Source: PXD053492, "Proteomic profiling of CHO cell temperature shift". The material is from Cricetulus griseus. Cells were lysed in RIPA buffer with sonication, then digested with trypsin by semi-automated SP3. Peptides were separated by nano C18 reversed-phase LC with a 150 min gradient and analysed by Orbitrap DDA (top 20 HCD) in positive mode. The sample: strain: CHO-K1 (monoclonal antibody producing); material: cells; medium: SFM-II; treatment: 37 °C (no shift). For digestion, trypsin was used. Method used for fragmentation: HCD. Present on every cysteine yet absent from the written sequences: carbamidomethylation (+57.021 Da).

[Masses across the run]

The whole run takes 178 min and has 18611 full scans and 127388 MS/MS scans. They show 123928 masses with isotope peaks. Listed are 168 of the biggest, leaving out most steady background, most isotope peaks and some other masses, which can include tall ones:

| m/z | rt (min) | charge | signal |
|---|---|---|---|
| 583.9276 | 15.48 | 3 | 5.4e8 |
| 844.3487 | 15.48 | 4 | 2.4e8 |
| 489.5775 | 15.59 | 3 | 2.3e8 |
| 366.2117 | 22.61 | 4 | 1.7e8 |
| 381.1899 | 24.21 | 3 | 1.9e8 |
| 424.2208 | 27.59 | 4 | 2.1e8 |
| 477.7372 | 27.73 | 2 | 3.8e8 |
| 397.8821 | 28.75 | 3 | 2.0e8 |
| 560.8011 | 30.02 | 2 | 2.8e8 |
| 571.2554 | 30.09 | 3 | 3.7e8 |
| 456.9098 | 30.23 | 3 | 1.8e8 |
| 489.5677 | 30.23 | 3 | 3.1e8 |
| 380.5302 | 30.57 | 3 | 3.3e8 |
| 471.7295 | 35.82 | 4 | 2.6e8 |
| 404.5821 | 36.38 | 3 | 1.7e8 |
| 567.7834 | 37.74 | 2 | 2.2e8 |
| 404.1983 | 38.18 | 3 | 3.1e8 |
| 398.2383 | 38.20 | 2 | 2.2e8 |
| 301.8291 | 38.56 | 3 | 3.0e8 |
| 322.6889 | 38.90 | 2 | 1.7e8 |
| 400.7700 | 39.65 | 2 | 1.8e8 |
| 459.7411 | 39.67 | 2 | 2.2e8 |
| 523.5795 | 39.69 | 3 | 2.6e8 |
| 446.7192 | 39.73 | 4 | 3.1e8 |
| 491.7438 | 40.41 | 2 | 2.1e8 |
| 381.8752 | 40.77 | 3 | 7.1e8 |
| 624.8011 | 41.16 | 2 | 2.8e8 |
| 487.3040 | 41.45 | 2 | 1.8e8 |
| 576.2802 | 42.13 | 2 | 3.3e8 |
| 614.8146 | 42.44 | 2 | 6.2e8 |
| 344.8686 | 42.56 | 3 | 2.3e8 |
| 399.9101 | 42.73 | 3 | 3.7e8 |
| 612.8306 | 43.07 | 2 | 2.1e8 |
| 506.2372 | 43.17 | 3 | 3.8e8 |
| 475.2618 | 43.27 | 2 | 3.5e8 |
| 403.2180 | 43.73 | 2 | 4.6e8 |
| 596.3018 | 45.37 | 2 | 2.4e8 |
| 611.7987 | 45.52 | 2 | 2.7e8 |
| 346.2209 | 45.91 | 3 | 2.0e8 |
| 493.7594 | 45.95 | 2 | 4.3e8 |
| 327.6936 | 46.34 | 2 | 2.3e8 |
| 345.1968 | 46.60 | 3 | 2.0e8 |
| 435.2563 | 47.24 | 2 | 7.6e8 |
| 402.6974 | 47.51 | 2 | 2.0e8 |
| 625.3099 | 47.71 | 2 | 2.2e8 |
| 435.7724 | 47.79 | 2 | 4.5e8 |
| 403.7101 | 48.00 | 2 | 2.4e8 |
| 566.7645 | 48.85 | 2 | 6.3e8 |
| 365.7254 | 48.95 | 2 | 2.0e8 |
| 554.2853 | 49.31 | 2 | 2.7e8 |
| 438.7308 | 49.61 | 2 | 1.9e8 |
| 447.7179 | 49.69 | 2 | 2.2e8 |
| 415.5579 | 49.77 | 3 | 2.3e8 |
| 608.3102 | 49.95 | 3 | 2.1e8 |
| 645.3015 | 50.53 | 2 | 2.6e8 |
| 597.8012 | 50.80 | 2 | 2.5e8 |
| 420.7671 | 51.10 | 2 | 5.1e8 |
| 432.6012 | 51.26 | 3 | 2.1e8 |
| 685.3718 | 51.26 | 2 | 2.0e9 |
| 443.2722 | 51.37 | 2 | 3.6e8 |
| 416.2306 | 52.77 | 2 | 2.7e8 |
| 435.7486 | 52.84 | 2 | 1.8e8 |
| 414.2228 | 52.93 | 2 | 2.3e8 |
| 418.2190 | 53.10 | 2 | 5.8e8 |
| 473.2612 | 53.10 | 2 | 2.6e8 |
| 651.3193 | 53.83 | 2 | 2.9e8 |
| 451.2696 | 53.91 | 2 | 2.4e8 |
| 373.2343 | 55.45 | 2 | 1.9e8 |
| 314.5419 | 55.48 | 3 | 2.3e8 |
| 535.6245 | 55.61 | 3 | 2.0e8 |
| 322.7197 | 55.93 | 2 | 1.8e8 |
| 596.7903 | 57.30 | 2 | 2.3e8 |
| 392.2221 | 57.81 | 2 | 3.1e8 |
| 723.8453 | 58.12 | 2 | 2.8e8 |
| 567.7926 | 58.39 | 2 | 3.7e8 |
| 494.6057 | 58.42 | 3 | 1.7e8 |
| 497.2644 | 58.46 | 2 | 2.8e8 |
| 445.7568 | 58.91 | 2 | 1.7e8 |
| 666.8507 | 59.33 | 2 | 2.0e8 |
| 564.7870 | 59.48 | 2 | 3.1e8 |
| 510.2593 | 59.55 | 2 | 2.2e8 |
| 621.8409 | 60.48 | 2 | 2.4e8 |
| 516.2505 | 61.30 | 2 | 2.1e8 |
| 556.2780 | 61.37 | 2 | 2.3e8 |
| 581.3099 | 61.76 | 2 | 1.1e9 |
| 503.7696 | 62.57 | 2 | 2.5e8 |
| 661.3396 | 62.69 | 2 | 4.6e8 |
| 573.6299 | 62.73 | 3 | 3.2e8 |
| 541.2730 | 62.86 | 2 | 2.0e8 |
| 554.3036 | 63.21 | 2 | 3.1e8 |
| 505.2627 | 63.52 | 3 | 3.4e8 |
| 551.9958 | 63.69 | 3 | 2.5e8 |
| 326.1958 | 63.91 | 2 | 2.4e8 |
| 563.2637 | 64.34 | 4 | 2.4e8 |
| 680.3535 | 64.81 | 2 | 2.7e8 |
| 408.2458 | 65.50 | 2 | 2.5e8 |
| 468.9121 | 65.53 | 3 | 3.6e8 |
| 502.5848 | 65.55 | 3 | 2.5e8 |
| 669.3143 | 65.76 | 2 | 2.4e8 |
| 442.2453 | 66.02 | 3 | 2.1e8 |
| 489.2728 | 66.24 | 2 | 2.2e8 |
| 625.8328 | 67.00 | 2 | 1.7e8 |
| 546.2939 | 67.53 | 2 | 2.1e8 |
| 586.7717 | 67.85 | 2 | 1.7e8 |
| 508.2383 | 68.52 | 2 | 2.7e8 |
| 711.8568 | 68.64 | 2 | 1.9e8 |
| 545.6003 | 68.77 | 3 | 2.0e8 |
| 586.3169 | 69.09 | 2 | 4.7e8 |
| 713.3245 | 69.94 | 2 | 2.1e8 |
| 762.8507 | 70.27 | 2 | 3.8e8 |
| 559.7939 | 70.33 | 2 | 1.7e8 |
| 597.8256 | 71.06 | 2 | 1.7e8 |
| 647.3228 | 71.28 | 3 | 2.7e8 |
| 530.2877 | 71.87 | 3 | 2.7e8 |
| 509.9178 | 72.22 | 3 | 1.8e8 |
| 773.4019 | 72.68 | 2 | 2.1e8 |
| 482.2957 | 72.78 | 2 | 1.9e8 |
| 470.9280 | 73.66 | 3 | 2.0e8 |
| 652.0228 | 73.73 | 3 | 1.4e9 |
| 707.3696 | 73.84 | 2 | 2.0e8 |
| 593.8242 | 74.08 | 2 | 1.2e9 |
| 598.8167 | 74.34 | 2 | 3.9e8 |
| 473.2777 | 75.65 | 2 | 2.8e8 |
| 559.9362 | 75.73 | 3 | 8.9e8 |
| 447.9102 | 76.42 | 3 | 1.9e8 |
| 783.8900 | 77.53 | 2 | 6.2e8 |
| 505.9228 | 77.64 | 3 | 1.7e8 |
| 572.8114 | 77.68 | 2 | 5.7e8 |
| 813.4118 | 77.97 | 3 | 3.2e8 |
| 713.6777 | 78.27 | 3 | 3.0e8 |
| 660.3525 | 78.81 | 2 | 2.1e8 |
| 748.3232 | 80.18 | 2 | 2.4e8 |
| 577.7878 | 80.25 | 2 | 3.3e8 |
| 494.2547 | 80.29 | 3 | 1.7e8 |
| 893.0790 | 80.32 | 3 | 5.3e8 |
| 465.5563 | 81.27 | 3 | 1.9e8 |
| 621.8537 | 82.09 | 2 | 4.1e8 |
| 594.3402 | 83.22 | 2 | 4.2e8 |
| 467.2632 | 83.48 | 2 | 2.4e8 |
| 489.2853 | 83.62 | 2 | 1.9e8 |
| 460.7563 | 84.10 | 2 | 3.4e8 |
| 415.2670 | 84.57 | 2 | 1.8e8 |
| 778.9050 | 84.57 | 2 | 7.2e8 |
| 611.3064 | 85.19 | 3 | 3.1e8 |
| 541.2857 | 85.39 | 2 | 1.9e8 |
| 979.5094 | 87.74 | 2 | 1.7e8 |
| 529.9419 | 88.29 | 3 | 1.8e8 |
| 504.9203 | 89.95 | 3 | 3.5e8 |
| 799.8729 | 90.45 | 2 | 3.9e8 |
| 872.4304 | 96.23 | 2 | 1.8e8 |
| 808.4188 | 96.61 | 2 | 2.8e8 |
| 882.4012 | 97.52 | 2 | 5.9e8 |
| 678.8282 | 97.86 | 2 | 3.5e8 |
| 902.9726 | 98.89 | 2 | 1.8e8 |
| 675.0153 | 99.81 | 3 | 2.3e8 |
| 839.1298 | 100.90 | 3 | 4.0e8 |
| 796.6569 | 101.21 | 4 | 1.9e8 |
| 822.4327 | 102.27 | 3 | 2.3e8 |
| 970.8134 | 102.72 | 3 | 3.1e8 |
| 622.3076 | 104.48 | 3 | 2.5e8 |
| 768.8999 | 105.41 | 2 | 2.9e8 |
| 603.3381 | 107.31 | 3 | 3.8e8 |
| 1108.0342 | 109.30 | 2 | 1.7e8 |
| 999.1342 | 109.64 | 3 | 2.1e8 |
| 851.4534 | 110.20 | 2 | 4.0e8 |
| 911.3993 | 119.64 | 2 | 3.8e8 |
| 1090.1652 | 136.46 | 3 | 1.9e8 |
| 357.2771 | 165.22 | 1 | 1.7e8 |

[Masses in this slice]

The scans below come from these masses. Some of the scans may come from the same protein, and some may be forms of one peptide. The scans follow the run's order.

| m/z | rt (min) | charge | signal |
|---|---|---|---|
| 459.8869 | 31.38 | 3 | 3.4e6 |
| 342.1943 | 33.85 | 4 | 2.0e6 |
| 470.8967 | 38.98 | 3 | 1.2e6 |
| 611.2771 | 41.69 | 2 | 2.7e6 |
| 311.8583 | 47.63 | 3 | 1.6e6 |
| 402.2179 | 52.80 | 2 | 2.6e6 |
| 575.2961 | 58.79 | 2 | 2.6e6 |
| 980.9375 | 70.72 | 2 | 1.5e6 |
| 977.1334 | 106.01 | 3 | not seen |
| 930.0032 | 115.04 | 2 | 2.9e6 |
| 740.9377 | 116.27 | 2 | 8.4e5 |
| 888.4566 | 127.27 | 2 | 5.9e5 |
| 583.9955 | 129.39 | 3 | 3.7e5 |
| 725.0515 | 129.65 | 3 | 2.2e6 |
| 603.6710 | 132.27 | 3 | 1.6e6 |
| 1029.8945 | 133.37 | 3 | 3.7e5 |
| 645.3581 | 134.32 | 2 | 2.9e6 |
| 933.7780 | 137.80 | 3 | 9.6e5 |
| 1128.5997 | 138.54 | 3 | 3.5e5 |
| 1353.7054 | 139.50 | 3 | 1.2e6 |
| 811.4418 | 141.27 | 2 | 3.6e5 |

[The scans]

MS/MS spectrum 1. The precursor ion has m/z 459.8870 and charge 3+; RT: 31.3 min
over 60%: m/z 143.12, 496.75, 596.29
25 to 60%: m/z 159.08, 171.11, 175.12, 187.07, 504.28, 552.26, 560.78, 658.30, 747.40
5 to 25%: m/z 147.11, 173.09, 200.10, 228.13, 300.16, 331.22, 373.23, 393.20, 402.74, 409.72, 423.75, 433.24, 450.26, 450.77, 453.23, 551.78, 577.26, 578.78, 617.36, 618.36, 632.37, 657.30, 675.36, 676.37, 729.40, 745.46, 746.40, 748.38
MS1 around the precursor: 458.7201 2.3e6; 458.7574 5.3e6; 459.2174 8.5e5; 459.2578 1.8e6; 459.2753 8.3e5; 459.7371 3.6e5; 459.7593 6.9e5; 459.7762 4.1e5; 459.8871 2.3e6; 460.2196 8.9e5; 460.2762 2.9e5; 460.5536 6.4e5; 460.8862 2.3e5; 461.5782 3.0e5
Explained peaks: 175.12: y1 +R, 331.22: y2 +R, 409.72: y7^2, 453.23: y8^2 +S, 496.75: y9^2 +S, 560.78: y10^2 +Q, 596.29: y11^2 +A, 187.07: b2 +DA, 551.78: y10-18^2, 552.26: y10-17^2, 159.08: a2, 200.10: AQ internal
Leading candidate: DAAQSSPAFGDRR
Est. probability: 99%

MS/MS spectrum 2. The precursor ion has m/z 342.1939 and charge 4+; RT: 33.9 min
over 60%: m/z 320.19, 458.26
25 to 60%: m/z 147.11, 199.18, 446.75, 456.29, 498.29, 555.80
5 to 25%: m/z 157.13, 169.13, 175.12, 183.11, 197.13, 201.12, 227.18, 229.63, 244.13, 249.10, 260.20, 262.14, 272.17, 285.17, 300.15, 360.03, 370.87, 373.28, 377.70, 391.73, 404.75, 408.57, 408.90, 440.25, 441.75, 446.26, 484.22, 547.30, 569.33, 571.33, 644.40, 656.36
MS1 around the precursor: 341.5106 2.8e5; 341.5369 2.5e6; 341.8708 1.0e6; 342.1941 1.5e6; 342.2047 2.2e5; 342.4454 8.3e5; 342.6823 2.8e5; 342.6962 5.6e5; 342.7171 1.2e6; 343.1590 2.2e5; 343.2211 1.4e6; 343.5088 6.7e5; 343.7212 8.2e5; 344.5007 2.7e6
Explained peaks: 175.12: y1 +R, 272.17: y2 +P, 320.19: y5^2 +PNR, 377.70: y6^2 +D, 441.75: y7^2 +K, 498.29: y8^2 +L, 555.80: y9^2 +D, 370.87: y9^3, 408.57: y10^3 +L, 547.30: y9-17^2, 300.15: ALD internal, 408.90: y10^3 isotope
Leading candidate: AALDLKDPNRPR
Est. probability: 99%

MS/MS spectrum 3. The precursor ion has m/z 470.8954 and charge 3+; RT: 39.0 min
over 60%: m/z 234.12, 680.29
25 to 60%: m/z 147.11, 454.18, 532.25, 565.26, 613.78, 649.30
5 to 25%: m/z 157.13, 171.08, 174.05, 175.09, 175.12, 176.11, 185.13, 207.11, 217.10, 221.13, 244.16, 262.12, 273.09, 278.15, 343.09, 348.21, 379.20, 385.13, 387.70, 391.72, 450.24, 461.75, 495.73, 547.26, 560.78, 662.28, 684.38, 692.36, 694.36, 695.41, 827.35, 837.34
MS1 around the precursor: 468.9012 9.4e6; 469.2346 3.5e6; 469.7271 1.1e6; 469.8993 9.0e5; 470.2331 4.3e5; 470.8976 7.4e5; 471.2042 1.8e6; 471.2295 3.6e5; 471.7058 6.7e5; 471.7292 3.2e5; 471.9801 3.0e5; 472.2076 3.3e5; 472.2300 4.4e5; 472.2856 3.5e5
Explained peaks: 175.12: y1 +R, 532.25: y8^2, 613.78: y9^2 +Y, 649.30: y10^2 +A, 185.13: b2 +LA, 379.20: y6-18^2, 157.13: a2
Leading candidate: LAYCQSEDLRR
Est. probability: 90%
Probably co-isolated: NFDDATMK (2+), giving 147.11: y1, 262.12: b2, 278.15: y2, 450.24: y4, 565.26: y5, 680.29: y6, 827.35: y7

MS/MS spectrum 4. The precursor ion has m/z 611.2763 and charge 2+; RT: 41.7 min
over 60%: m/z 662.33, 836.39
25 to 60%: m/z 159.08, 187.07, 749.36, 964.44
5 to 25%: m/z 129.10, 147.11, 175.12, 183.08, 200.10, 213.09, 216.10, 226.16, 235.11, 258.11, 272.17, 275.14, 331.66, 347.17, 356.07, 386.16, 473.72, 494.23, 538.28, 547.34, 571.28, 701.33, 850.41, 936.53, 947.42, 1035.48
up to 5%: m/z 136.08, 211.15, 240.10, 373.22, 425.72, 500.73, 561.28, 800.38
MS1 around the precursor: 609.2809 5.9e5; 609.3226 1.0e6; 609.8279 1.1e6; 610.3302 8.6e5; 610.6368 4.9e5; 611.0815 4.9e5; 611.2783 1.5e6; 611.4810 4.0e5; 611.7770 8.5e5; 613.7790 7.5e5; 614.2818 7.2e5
Against scan 1, this peptide measures about 156.10 Da lighter. The peaks in common include scan 1's b2 and y1. Moved by the same mass, divided by the ion's charge: scan 1's y7^2 to 331.66 (y6^2 here).
Explained peaks: 175.12: y1 +R, 347.17: y3 +GD, 494.23: y4 +F, 662.33: y6 +PA, 331.66: y6^2, 749.36: y7 +S, 836.39: y8 +S, 964.44: y9 +Q, 1035.48: y10 +A, 187.07: b2 +DA, 258.11: b3 +A, 386.16: b4 +Q, 947.42: y9-17, 473.72: y9-18^2, 240.10: b3-18, 159.08: a2, 200.10: AQ internal, 216.10: QS internal
Leading candidate: DAAQSSPAFGDR
Est. probability: 99%

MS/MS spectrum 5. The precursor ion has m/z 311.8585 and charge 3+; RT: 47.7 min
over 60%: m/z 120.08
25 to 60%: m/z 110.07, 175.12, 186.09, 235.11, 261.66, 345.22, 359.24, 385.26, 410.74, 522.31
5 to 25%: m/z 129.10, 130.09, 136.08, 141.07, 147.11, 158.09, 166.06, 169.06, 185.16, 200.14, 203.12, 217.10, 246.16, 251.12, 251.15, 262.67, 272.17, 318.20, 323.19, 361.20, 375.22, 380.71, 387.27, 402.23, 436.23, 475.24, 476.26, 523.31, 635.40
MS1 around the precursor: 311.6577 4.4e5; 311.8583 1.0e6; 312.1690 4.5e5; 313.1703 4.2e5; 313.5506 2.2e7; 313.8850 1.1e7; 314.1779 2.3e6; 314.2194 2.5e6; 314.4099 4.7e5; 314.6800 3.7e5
Explained peaks: 175.12: y1 +R, 272.17: y2 +P, 385.26: y3 +L, 522.31: y4 +H, 261.66: y4^2, 635.40: y5 +L, 318.20: y5^2, 375.22: y6^2 +N, 410.74: y7^2 +A, 158.09: y1-17, 402.23: y7-17^2, 436.23: ANLH internal, 110.07: imm(H)
Leading candidate: IANLHLPR
Est. probability: 99%

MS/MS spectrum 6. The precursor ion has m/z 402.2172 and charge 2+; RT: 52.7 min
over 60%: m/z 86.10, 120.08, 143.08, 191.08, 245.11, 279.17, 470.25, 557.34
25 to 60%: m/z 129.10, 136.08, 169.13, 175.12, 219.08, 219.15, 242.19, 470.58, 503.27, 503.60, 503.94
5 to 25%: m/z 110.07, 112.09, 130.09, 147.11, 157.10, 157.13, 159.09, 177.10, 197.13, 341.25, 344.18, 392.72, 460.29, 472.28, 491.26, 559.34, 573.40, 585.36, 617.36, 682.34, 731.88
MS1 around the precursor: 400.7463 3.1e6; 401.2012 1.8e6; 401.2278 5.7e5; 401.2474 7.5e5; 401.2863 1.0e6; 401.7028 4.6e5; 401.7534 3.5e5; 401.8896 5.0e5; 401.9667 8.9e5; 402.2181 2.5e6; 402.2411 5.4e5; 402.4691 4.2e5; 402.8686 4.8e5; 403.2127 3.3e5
Explained peaks: 245.11: y2 +PE, 344.18: y3 +V, 472.28: y4 +K, 585.36: y5 +L, 219.08: b2 +SM, 559.34: b5 +LKV, 191.08: a2, 341.25: LKV internal, 86.10: imm(L/I)
Leading candidate: SMLKVPE
Est. probability: 95%

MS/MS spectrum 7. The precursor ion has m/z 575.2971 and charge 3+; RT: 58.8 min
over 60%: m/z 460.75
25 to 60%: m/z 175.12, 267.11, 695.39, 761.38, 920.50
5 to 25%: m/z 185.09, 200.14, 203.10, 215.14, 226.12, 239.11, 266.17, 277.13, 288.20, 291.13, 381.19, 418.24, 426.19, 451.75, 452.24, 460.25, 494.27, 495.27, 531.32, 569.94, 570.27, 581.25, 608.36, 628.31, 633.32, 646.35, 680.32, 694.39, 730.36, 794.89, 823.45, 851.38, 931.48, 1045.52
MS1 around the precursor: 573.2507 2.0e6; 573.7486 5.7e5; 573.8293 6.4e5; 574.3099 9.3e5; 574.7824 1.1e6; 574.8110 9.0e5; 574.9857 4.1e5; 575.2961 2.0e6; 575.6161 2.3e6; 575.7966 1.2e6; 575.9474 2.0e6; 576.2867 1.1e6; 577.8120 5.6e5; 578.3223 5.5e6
Explained peaks: nothing assigned
Leading candidate: unknown
Several fragments fit a peptide of similar m/z: HEWQVNGLDDIKDR (3+), giving 175.12: y1, 267.11: b2, 418.24: y3, 531.32: y4, 581.25: b4, 646.35: y5, 680.32: b5, 761.38: y6, 851.38: b7, 931.48: y8, 1045.52: y9

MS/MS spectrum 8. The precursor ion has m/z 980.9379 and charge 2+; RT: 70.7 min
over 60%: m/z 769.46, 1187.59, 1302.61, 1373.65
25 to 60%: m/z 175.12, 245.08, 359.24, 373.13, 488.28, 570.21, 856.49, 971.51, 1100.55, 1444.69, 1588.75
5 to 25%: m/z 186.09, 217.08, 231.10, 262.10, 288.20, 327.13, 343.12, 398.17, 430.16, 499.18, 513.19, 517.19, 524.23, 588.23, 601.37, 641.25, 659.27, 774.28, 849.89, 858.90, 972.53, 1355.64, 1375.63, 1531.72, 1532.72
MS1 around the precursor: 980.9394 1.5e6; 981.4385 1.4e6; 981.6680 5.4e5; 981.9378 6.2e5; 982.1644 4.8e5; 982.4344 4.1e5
Explained peaks: 175.12: y1 +R, 288.20: y2 +I, 359.24: y3 +A, 488.28: y4 +E, 601.37: y5 +I, 769.46: y7 +PA, 856.49: y8 +S, 971.51: y9 +D, 1100.55: y10 +E, 1187.59: y11 +S, 1302.61: y12 +D, 1373.65: y13 +A, 1444.69: y14 +A, 1531.72: y15 +S, 1588.75: y16 +G, 858.90: y17^2 +Q, 245.08: b2 +DE, 373.13: b3 +Q, 430.16: b4 +G, 517.19: b5 +S, 588.23: b6 +A, 659.27: b7 +A, 774.28: b8 +D, 1355.64: y13-18, 849.89: y17-18^2, 499.18: b5-18, 570.21: b6-18, 641.25: b7-18, 217.08: a2, 186.09: QG internal, 1532.72: y15 isotope
Leading candidate: DEQGSAADSEDSPAIEAIR
Est. probability: 99%

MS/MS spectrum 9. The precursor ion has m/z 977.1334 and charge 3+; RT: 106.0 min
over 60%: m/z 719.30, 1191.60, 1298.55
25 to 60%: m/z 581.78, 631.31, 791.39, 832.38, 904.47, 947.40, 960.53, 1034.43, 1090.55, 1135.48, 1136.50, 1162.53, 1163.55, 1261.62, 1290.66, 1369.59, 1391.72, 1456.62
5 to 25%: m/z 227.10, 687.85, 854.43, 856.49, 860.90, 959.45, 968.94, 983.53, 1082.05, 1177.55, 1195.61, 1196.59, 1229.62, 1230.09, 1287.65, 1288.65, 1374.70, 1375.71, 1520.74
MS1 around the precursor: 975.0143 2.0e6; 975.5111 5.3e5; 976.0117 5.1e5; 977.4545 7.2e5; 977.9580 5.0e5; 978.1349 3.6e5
Explained peaks: 719.30: y6, 832.38: y7 +L, 947.40: y8 +D, 1034.43: y9 +S, 1135.48: y10 +T, 1298.55: y11 +Y, 1369.59: y12 +A, 1456.62: y13 +S, 581.78: b10^2, 1261.62: b11 +V, 631.31: b11^2, 1374.70: b12 +L, 687.85: b12^2
Leading candidate: YAETHQVYGLVLVSAYTSDLGDENER
Est. probability: 90%

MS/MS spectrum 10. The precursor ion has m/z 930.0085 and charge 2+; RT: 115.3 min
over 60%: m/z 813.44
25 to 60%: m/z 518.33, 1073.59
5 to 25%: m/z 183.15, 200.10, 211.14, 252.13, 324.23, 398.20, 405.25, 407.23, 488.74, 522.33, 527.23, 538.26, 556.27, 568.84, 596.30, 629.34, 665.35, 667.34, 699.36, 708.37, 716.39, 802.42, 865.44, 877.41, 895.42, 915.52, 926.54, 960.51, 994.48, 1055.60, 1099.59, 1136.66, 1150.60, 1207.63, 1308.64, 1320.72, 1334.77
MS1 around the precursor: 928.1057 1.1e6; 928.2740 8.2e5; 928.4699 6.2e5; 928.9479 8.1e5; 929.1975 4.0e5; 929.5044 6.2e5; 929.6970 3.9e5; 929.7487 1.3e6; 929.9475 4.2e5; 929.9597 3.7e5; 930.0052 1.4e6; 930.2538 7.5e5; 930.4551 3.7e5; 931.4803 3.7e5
Explained peaks: 708.37: b6, 1207.63: b11, 1320.72: b12 +L
Leading candidate: DPPLREDIASLLHLNR
Est. probability: 50%
Probably co-isolated: ASPATQPPPLLPPSATGPDATVVGSAPTPLLPPSATAAAK (4+), giving 556.27: b6, 716.39: y8, 813.44: y9, 926.54: y10, 1136.66: y12, 1334.77: y14

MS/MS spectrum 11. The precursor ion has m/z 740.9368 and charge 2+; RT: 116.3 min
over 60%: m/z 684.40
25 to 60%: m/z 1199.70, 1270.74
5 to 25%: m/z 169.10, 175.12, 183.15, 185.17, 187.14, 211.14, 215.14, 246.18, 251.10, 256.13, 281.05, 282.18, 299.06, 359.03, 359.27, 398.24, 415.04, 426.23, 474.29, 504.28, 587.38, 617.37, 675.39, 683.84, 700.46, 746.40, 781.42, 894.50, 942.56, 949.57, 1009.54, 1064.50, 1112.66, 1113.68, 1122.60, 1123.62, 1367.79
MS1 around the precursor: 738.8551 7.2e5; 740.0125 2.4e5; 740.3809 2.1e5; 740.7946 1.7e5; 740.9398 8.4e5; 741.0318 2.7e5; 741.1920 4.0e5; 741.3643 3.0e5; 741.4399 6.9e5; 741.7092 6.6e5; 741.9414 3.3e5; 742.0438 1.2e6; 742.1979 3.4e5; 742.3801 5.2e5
Explained peaks: 246.18: y2 +VK, 359.27: y3 +L, 474.29: y4 +D, 587.38: y5 +L, 700.46: y6 +I, 942.56: y8 +NQ, 1112.66: y10 +GI, 1199.70: y11 +S, 1270.74: y12 +A, 1367.79: y13 +P, 684.40: y13^2, 211.14: b2 +IP, 282.18: b3 +A, 426.23: b5 +SG, 781.42: b8 +INQ, 894.50: b9 +I, 675.39: y13-18^2, 183.15: a2, 169.10: PA internal, 256.13: PAS internal
Leading candidate: IPASGINQILDLVK
Est. probability: 99%

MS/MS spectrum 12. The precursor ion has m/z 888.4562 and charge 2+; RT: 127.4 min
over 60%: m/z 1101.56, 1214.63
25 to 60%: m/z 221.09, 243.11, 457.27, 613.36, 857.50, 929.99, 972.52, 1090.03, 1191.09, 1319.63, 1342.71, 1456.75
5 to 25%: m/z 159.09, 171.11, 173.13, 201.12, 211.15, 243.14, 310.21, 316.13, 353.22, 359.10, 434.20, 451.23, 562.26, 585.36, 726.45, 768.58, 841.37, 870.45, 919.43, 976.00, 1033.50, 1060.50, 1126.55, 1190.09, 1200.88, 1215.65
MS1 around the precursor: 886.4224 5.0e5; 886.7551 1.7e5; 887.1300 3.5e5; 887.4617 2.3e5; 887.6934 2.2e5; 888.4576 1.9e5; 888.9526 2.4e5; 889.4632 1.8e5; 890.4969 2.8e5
Explained peaks: 457.27: y4, 613.36: y5 +R, 726.45: y6 +L, 857.50: y7 +M, 972.52: y8 +D, 1101.56: y9 +E, 1214.63: y10 +L, 1342.71: y11 +Q, 1456.75: y12 +N, 221.09: b2 +YG, 434.20: b4 +VN, 562.26: b5 +Q, 919.43: b8 +LED, 1319.63: b11 +MLR, 211.15: PL internal, 243.11: NQ internal, 243.14: LE internal, 310.21: PLV internal
Leading candidate: YGVNQLEDMLRPLVE
Est. probability: 99%

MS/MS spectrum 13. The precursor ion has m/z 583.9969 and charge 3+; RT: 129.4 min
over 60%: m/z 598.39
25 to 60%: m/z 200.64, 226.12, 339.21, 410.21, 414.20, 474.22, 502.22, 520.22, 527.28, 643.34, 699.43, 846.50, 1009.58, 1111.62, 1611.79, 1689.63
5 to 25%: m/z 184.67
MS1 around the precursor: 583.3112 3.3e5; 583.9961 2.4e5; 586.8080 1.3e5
Explained peaks: 598.39: y5, 699.43: y6 +T, 846.50: y7 +F, 1009.58: y8 +Y, 414.20: b5, 527.28: b6 +I, 226.12: PQ internal
Leading candidate: AGADVIITYFTPQLLK
Est. probability: 90%

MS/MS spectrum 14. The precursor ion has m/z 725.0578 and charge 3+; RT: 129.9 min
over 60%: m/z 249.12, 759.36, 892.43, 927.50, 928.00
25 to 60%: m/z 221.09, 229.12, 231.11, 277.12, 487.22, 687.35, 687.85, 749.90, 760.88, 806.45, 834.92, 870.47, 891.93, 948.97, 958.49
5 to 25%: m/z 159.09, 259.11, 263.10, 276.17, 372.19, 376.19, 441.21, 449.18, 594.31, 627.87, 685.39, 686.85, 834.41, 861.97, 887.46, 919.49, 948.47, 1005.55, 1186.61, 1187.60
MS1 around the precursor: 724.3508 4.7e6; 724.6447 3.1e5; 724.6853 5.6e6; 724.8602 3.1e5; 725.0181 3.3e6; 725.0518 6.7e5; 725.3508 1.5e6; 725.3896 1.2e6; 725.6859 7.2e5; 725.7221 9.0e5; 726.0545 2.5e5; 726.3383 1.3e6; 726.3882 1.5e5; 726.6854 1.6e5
Explained peaks: 627.87: y11^2, 685.39: y12^2 +D, 749.90: y13^2 +E, 806.45: y14^2 +L, 870.47: y15^2 +Q, 927.50: y16^2 +N, 1005.55: y18^2 +GV, 221.09: b2 +YG, 861.97: y15-17^2, 928.00: y16^2 isotope
Leading candidate: YGVNQLEDMLRPLVEAGLR
Est. probability: 90%
Probably co-isolated: EFLDFFWDIAKPEQETR (3+), giving 276.17: y2, 277.12: b2, 759.36: y6, 887.46: y7, 958.49: y8, 1186.61: y10

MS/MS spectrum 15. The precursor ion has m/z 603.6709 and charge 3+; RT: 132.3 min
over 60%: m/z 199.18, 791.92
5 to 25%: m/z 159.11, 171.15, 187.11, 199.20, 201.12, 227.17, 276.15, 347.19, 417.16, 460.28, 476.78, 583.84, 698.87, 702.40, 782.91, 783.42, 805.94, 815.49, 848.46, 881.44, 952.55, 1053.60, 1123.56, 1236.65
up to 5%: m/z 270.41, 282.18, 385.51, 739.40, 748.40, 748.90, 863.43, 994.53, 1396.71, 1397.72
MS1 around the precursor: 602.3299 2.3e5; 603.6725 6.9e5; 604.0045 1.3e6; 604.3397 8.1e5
Explained peaks: 276.15: y2 +EK, 347.19: y3 +A, 460.28: y4 +I, 702.40: y6 +LE, 815.49: y7 +L, 952.55: y8 +H, 476.78: y8^2, 1053.60: y9 +T, 583.84: y10^2 +L, 1396.71: y12 +DD, 698.87: y12^2, 748.40: y13^2 +V, 791.92: y14^2 +S, 848.46: y15^2 +I, 227.17: b2 +LI, 994.53: b9, 739.40: y13-18^2, 782.91: y14-18^2, 199.18: a2, 159.11: SV-28 internal, 187.11: SV internal, 201.12: IS internal, 417.16: SVDD internal, 748.90: y13^2 isotope, 783.42: y14-18^2 isotope, 1397.72: y12 isotope
Leading candidate: LISVDDLTHLLEIAEK
Est. probability: 99%

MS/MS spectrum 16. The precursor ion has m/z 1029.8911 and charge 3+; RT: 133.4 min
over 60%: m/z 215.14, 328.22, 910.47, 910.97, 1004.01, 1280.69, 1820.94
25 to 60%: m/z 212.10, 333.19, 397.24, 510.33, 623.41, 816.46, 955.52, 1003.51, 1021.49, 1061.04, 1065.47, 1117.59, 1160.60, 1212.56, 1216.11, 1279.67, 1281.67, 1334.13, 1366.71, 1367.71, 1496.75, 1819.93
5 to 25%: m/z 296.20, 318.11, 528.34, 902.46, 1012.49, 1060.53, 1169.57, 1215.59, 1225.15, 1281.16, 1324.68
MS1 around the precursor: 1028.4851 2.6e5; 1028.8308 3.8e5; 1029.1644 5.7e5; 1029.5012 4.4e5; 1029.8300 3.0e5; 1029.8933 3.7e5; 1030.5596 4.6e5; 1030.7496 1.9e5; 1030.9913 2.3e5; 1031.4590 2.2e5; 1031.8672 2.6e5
Explained peaks: 333.19: y2 +WK, 1279.67: y11, 1366.71: y12 +S, 1819.93: y16, 910.47: y16^2, 1003.51: y18^2 +GE, 1280.69: y23^2, 215.14: b2 +TI, 328.22: b3 +L, 528.34: b5 +LS, 510.33: b5-18, 623.41: b6-18, 910.97: y16^2 isotope, 1367.71: y12 isotope, 1820.94: y16 isotope
Leading candidate: TILLSIQSLLGEPNIESPLNTHAAELWK
Est. probability: 90%

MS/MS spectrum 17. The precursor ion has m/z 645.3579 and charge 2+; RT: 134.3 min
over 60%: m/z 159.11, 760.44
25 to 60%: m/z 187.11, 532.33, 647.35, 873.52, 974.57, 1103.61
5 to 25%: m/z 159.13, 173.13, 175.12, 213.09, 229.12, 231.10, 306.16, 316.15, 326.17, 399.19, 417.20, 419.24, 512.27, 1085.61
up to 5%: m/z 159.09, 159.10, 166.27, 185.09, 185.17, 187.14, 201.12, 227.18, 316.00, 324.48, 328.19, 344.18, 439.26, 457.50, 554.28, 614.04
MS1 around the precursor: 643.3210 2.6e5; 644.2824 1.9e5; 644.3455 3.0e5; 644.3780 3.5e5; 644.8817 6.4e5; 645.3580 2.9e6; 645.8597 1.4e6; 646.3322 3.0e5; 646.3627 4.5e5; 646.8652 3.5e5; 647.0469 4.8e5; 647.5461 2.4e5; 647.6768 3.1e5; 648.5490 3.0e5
Explained peaks: 175.12: y1 +R, 306.16: y2 +M, 419.24: y3 +I, 532.33: y4 +L, 647.35: y5 +D, 760.44: y6 +L, 873.52: y7 +L, 974.57: y8 +T, 1103.61: y9 +E, 187.11: b2 +SV, 316.15: b3 +E, 417.20: b4 +T, 1085.61: y9-18, 399.19: b4-18, 512.27: b5-18, 159.11: a2, 201.12: VE-28 internal, 213.09: ET-18 internal, 227.18: LL internal, 229.12: VE internal, 231.10: ET internal, 326.17: ETL-18 internal, 344.18: ETL internal
Leading candidate: SVETLLDLIMR
Est. probability: 99%

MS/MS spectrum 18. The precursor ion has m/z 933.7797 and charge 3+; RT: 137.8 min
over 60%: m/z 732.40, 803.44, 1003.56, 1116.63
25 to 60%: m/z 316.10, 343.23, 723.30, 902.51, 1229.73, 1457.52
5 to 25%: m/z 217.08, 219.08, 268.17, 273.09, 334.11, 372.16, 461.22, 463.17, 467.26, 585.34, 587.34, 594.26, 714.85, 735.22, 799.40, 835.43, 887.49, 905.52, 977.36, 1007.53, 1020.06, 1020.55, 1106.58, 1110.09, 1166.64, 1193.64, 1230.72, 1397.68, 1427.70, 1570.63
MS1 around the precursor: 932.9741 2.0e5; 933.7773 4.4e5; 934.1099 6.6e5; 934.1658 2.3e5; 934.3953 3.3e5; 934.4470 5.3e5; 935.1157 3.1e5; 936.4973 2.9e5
Explained peaks: 343.23: y3 +PVK, 585.34: y5 +NQ, 732.40: y6 +F, 803.44: y7 +A, 902.51: y8 +V, 1003.56: y9 +T, 1116.63: y10 +I, 1229.73: y11 +L, 334.11: b3 +DMS, 594.26: b5 +FL, 723.30: b6 +E, 1457.52: b12, 316.10: b3-18, 463.17: b4-18, 219.08: a2, 217.08: ES internal, 461.22: AFNQ internal
Leading candidate: DMSFLESDCDEQLLITVAFNQPVK
Est. probability: 99%

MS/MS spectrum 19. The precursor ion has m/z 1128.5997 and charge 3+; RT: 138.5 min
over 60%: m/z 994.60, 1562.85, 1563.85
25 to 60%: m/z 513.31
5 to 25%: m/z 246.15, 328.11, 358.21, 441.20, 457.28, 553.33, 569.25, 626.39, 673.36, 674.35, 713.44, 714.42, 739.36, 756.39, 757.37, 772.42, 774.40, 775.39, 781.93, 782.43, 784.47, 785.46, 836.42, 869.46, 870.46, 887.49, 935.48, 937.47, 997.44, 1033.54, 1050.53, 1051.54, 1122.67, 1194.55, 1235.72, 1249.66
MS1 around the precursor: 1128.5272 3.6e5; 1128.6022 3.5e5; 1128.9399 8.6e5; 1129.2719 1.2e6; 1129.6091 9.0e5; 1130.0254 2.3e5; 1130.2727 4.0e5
Explained peaks: 246.15: y2 +AR, 513.31: y5 +PGI, 626.39: y6 +L, 713.44: y7 +S, 784.47: y8 +A, 994.60: y10 +PI, 1122.67: y11 +Q, 1235.72: y12 +I, 1562.85: y15 +PDD, 781.93: y15^2, 774.40: b8, 887.49: b9 +I, 1050.53: b10 +Y, 553.33: y11-17^2, 756.39: b8-18, 757.37: b8-17, 869.46: b9-18, 870.46: b9-17, 1033.54: b10-17, 328.11: PDD internal, 358.21: PIF internal, 441.20: PDDI internal, 457.28: PIFV internal, 569.25: PDDIQ internal, 673.36: PIFVTD internal, 1563.85: y15 isotope
Leading candidate: STISASNLIYPIFVTDVPDDIQPIASLPGIAR
Est. probability: 90%

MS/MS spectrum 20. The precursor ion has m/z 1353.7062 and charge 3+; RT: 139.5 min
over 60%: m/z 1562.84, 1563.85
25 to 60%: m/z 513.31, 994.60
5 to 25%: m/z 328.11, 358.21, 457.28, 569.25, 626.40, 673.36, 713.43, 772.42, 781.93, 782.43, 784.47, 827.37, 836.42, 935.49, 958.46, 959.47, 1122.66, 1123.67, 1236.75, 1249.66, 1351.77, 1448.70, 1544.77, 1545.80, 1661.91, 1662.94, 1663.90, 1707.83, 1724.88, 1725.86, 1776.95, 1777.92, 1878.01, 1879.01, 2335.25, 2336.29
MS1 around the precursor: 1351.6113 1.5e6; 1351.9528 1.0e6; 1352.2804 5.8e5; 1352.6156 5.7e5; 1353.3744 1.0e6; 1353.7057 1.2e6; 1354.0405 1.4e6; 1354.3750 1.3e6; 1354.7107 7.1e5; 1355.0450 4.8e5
Relative to scan 19, this peptide measures about 675.32 Da heavier. Recurring here: that scan's y5, y6, y7, y8 and y10.
Explained peaks: 513.31: y5, 626.40: y6 +L, 713.43: y7 +S, 784.47: y8 +A, 994.60: y10 +PI, 1123.67: y11 +Q(+0.98), 1236.75: y12 +I, 1351.77: y13 +D, 1563.85: y15 +PD, 782.43: y15^2, 1662.94: y16 +V, 1777.92: y17 +D, 1879.01: y18 +T, 2335.25: y22, 1249.66: y23^2 +Y, 1448.70: b14, 1724.88: b16 +IY, 1545.80: y15-18, 1878.01: y36-17^2, 958.46: b9-18, 1544.77: b15-17, 1707.83: b16-17, 328.11: PDD internal, 358.21: PIF internal, 457.28: PIFV internal, 673.36: PIFVTD internal
Leading candidate: TWQTSASTISASNLIYPIFVTDVPDDIQ(+0.98)PIASLPGIAR
Est. probability: 85%

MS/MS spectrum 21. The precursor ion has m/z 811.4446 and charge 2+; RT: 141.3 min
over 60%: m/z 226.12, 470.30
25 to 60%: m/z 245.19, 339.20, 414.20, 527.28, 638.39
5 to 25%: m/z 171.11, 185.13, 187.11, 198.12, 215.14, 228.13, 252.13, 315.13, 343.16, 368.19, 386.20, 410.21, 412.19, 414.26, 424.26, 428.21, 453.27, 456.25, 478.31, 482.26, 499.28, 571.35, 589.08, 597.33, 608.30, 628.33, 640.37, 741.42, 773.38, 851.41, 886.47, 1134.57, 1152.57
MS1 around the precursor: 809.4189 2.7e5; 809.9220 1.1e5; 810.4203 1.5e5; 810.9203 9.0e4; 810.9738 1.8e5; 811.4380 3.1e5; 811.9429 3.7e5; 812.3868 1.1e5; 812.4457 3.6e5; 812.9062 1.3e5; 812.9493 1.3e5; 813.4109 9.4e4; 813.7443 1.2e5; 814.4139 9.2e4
Compared with scan 13, the neutral mass is about 128.09 Da lighter. Shared peaks include that scan's b5 and b6. Moved by the same mass: that scan's y5 to 470.30 (y4 here), y6 to 571.35 (y5 here).
Explained peaks: 245.19: y2 +LL, 470.30: y4 +PQ, 571.35: y5 +T, 315.13: b4, 414.20: b5 +V, 527.28: b6 +I, 640.37: b7 +I, 741.42: b8 +T, 1152.57: b11 +YFT, 453.27: y4-17, 886.47: b9-18, 1134.57: b11-18, 386.20: a5, 499.28: a6, 198.12: PQ-28 internal, 215.14: IT internal, 226.12: PQ internal, 339.20: PQL internal, 343.16: GADV internal, 412.19: TYF internal
Leading candidate: AGADVIITYFTPQLL
Est. probability: 99%

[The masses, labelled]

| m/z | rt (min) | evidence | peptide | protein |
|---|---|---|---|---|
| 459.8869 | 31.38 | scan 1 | DAAQSSPAFGDRR | Alad |
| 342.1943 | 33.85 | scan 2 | AALDLKDPNRPR | Rilpl1 |
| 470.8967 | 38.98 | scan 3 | LAYCQSEDLRR | DNA primase large subunit (G3HZP7) |
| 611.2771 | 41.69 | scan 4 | DAAQSSPAFGDR | Alad |
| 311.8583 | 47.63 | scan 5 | IANLHLPR | Samd9l |
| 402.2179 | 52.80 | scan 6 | SMLKVPE | Rbbp9 |
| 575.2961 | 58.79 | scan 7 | unknown | - |
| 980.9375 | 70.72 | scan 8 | DEQGSAADSEDSPAIEAIR | Alad |
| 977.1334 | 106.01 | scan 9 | YAETHQVYGLVLVSAYTSDLGDENER | Rbbp9 |
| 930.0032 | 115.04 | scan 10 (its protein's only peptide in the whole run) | DPPLREDIASLLHLNR (only a guess) | Pappa, if the peptide is right (rests on one peptide) |
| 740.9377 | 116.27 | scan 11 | IPASGINQILDLVK | DNA primase large subunit (G3HZP7) |
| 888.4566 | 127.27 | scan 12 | YGVNQLEDMLRPLVE | Alad |
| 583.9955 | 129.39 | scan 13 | AGADVIITYFTPQLLK | Alad |
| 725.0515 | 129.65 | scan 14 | YGVNQLEDMLRPLVEAGLR | Alad |
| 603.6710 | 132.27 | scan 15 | LISVDDLTHLLEIAEK | Samd9l |
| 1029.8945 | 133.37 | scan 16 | TILLSIQSLLGEPNIESPLNTHAAELWK | Ube2c |
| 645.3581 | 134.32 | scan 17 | SVETLLDLIMR | Rab27b |
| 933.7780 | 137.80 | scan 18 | DMSFLESDCDEQLLITVAFNQPVK | Txnl1 |
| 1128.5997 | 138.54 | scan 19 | STISASNLIYPIFVTDVPDDIQPIASLPGIAR | Alad |
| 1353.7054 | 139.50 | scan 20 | TWQTSASTISASNLIYPIFVTDVPDDIQ(+0.98)PIASLPGIAR | Alad |
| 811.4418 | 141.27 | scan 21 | AGADVIITYFTPQLL | Alad |

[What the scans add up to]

- Scans 1, 4, 8, 12, 13, 14, 19, 20 and 21: 9 peptides of Delta-aminolevulinic acid dehydratase (Alad, G3HHZ9). These scans cover residues 18-74, 88-106, 210-222 and 310-325 of its 330 residues.
- Scans 3 and 11: 2 peptides of DNA primase large subunit (I79_016555, G3HZP7). These scans cover residues 108-118 and 403-416 of its 507 residues.
- Scans 5 and 15: 2 peptides of Sterile alpha motif domain-containing protein 9-like (Samd9l, A0A8C2LKR2). These scans cover residues 453-460 and 1134-1149 of its 1578 residues.
- Scans 6 and 9: 2 peptides of Serine hydrolase RBBP9 (Rbbp9, G3GVW2). These scans cover residues 84-109 and 180-186 of its 186 residues.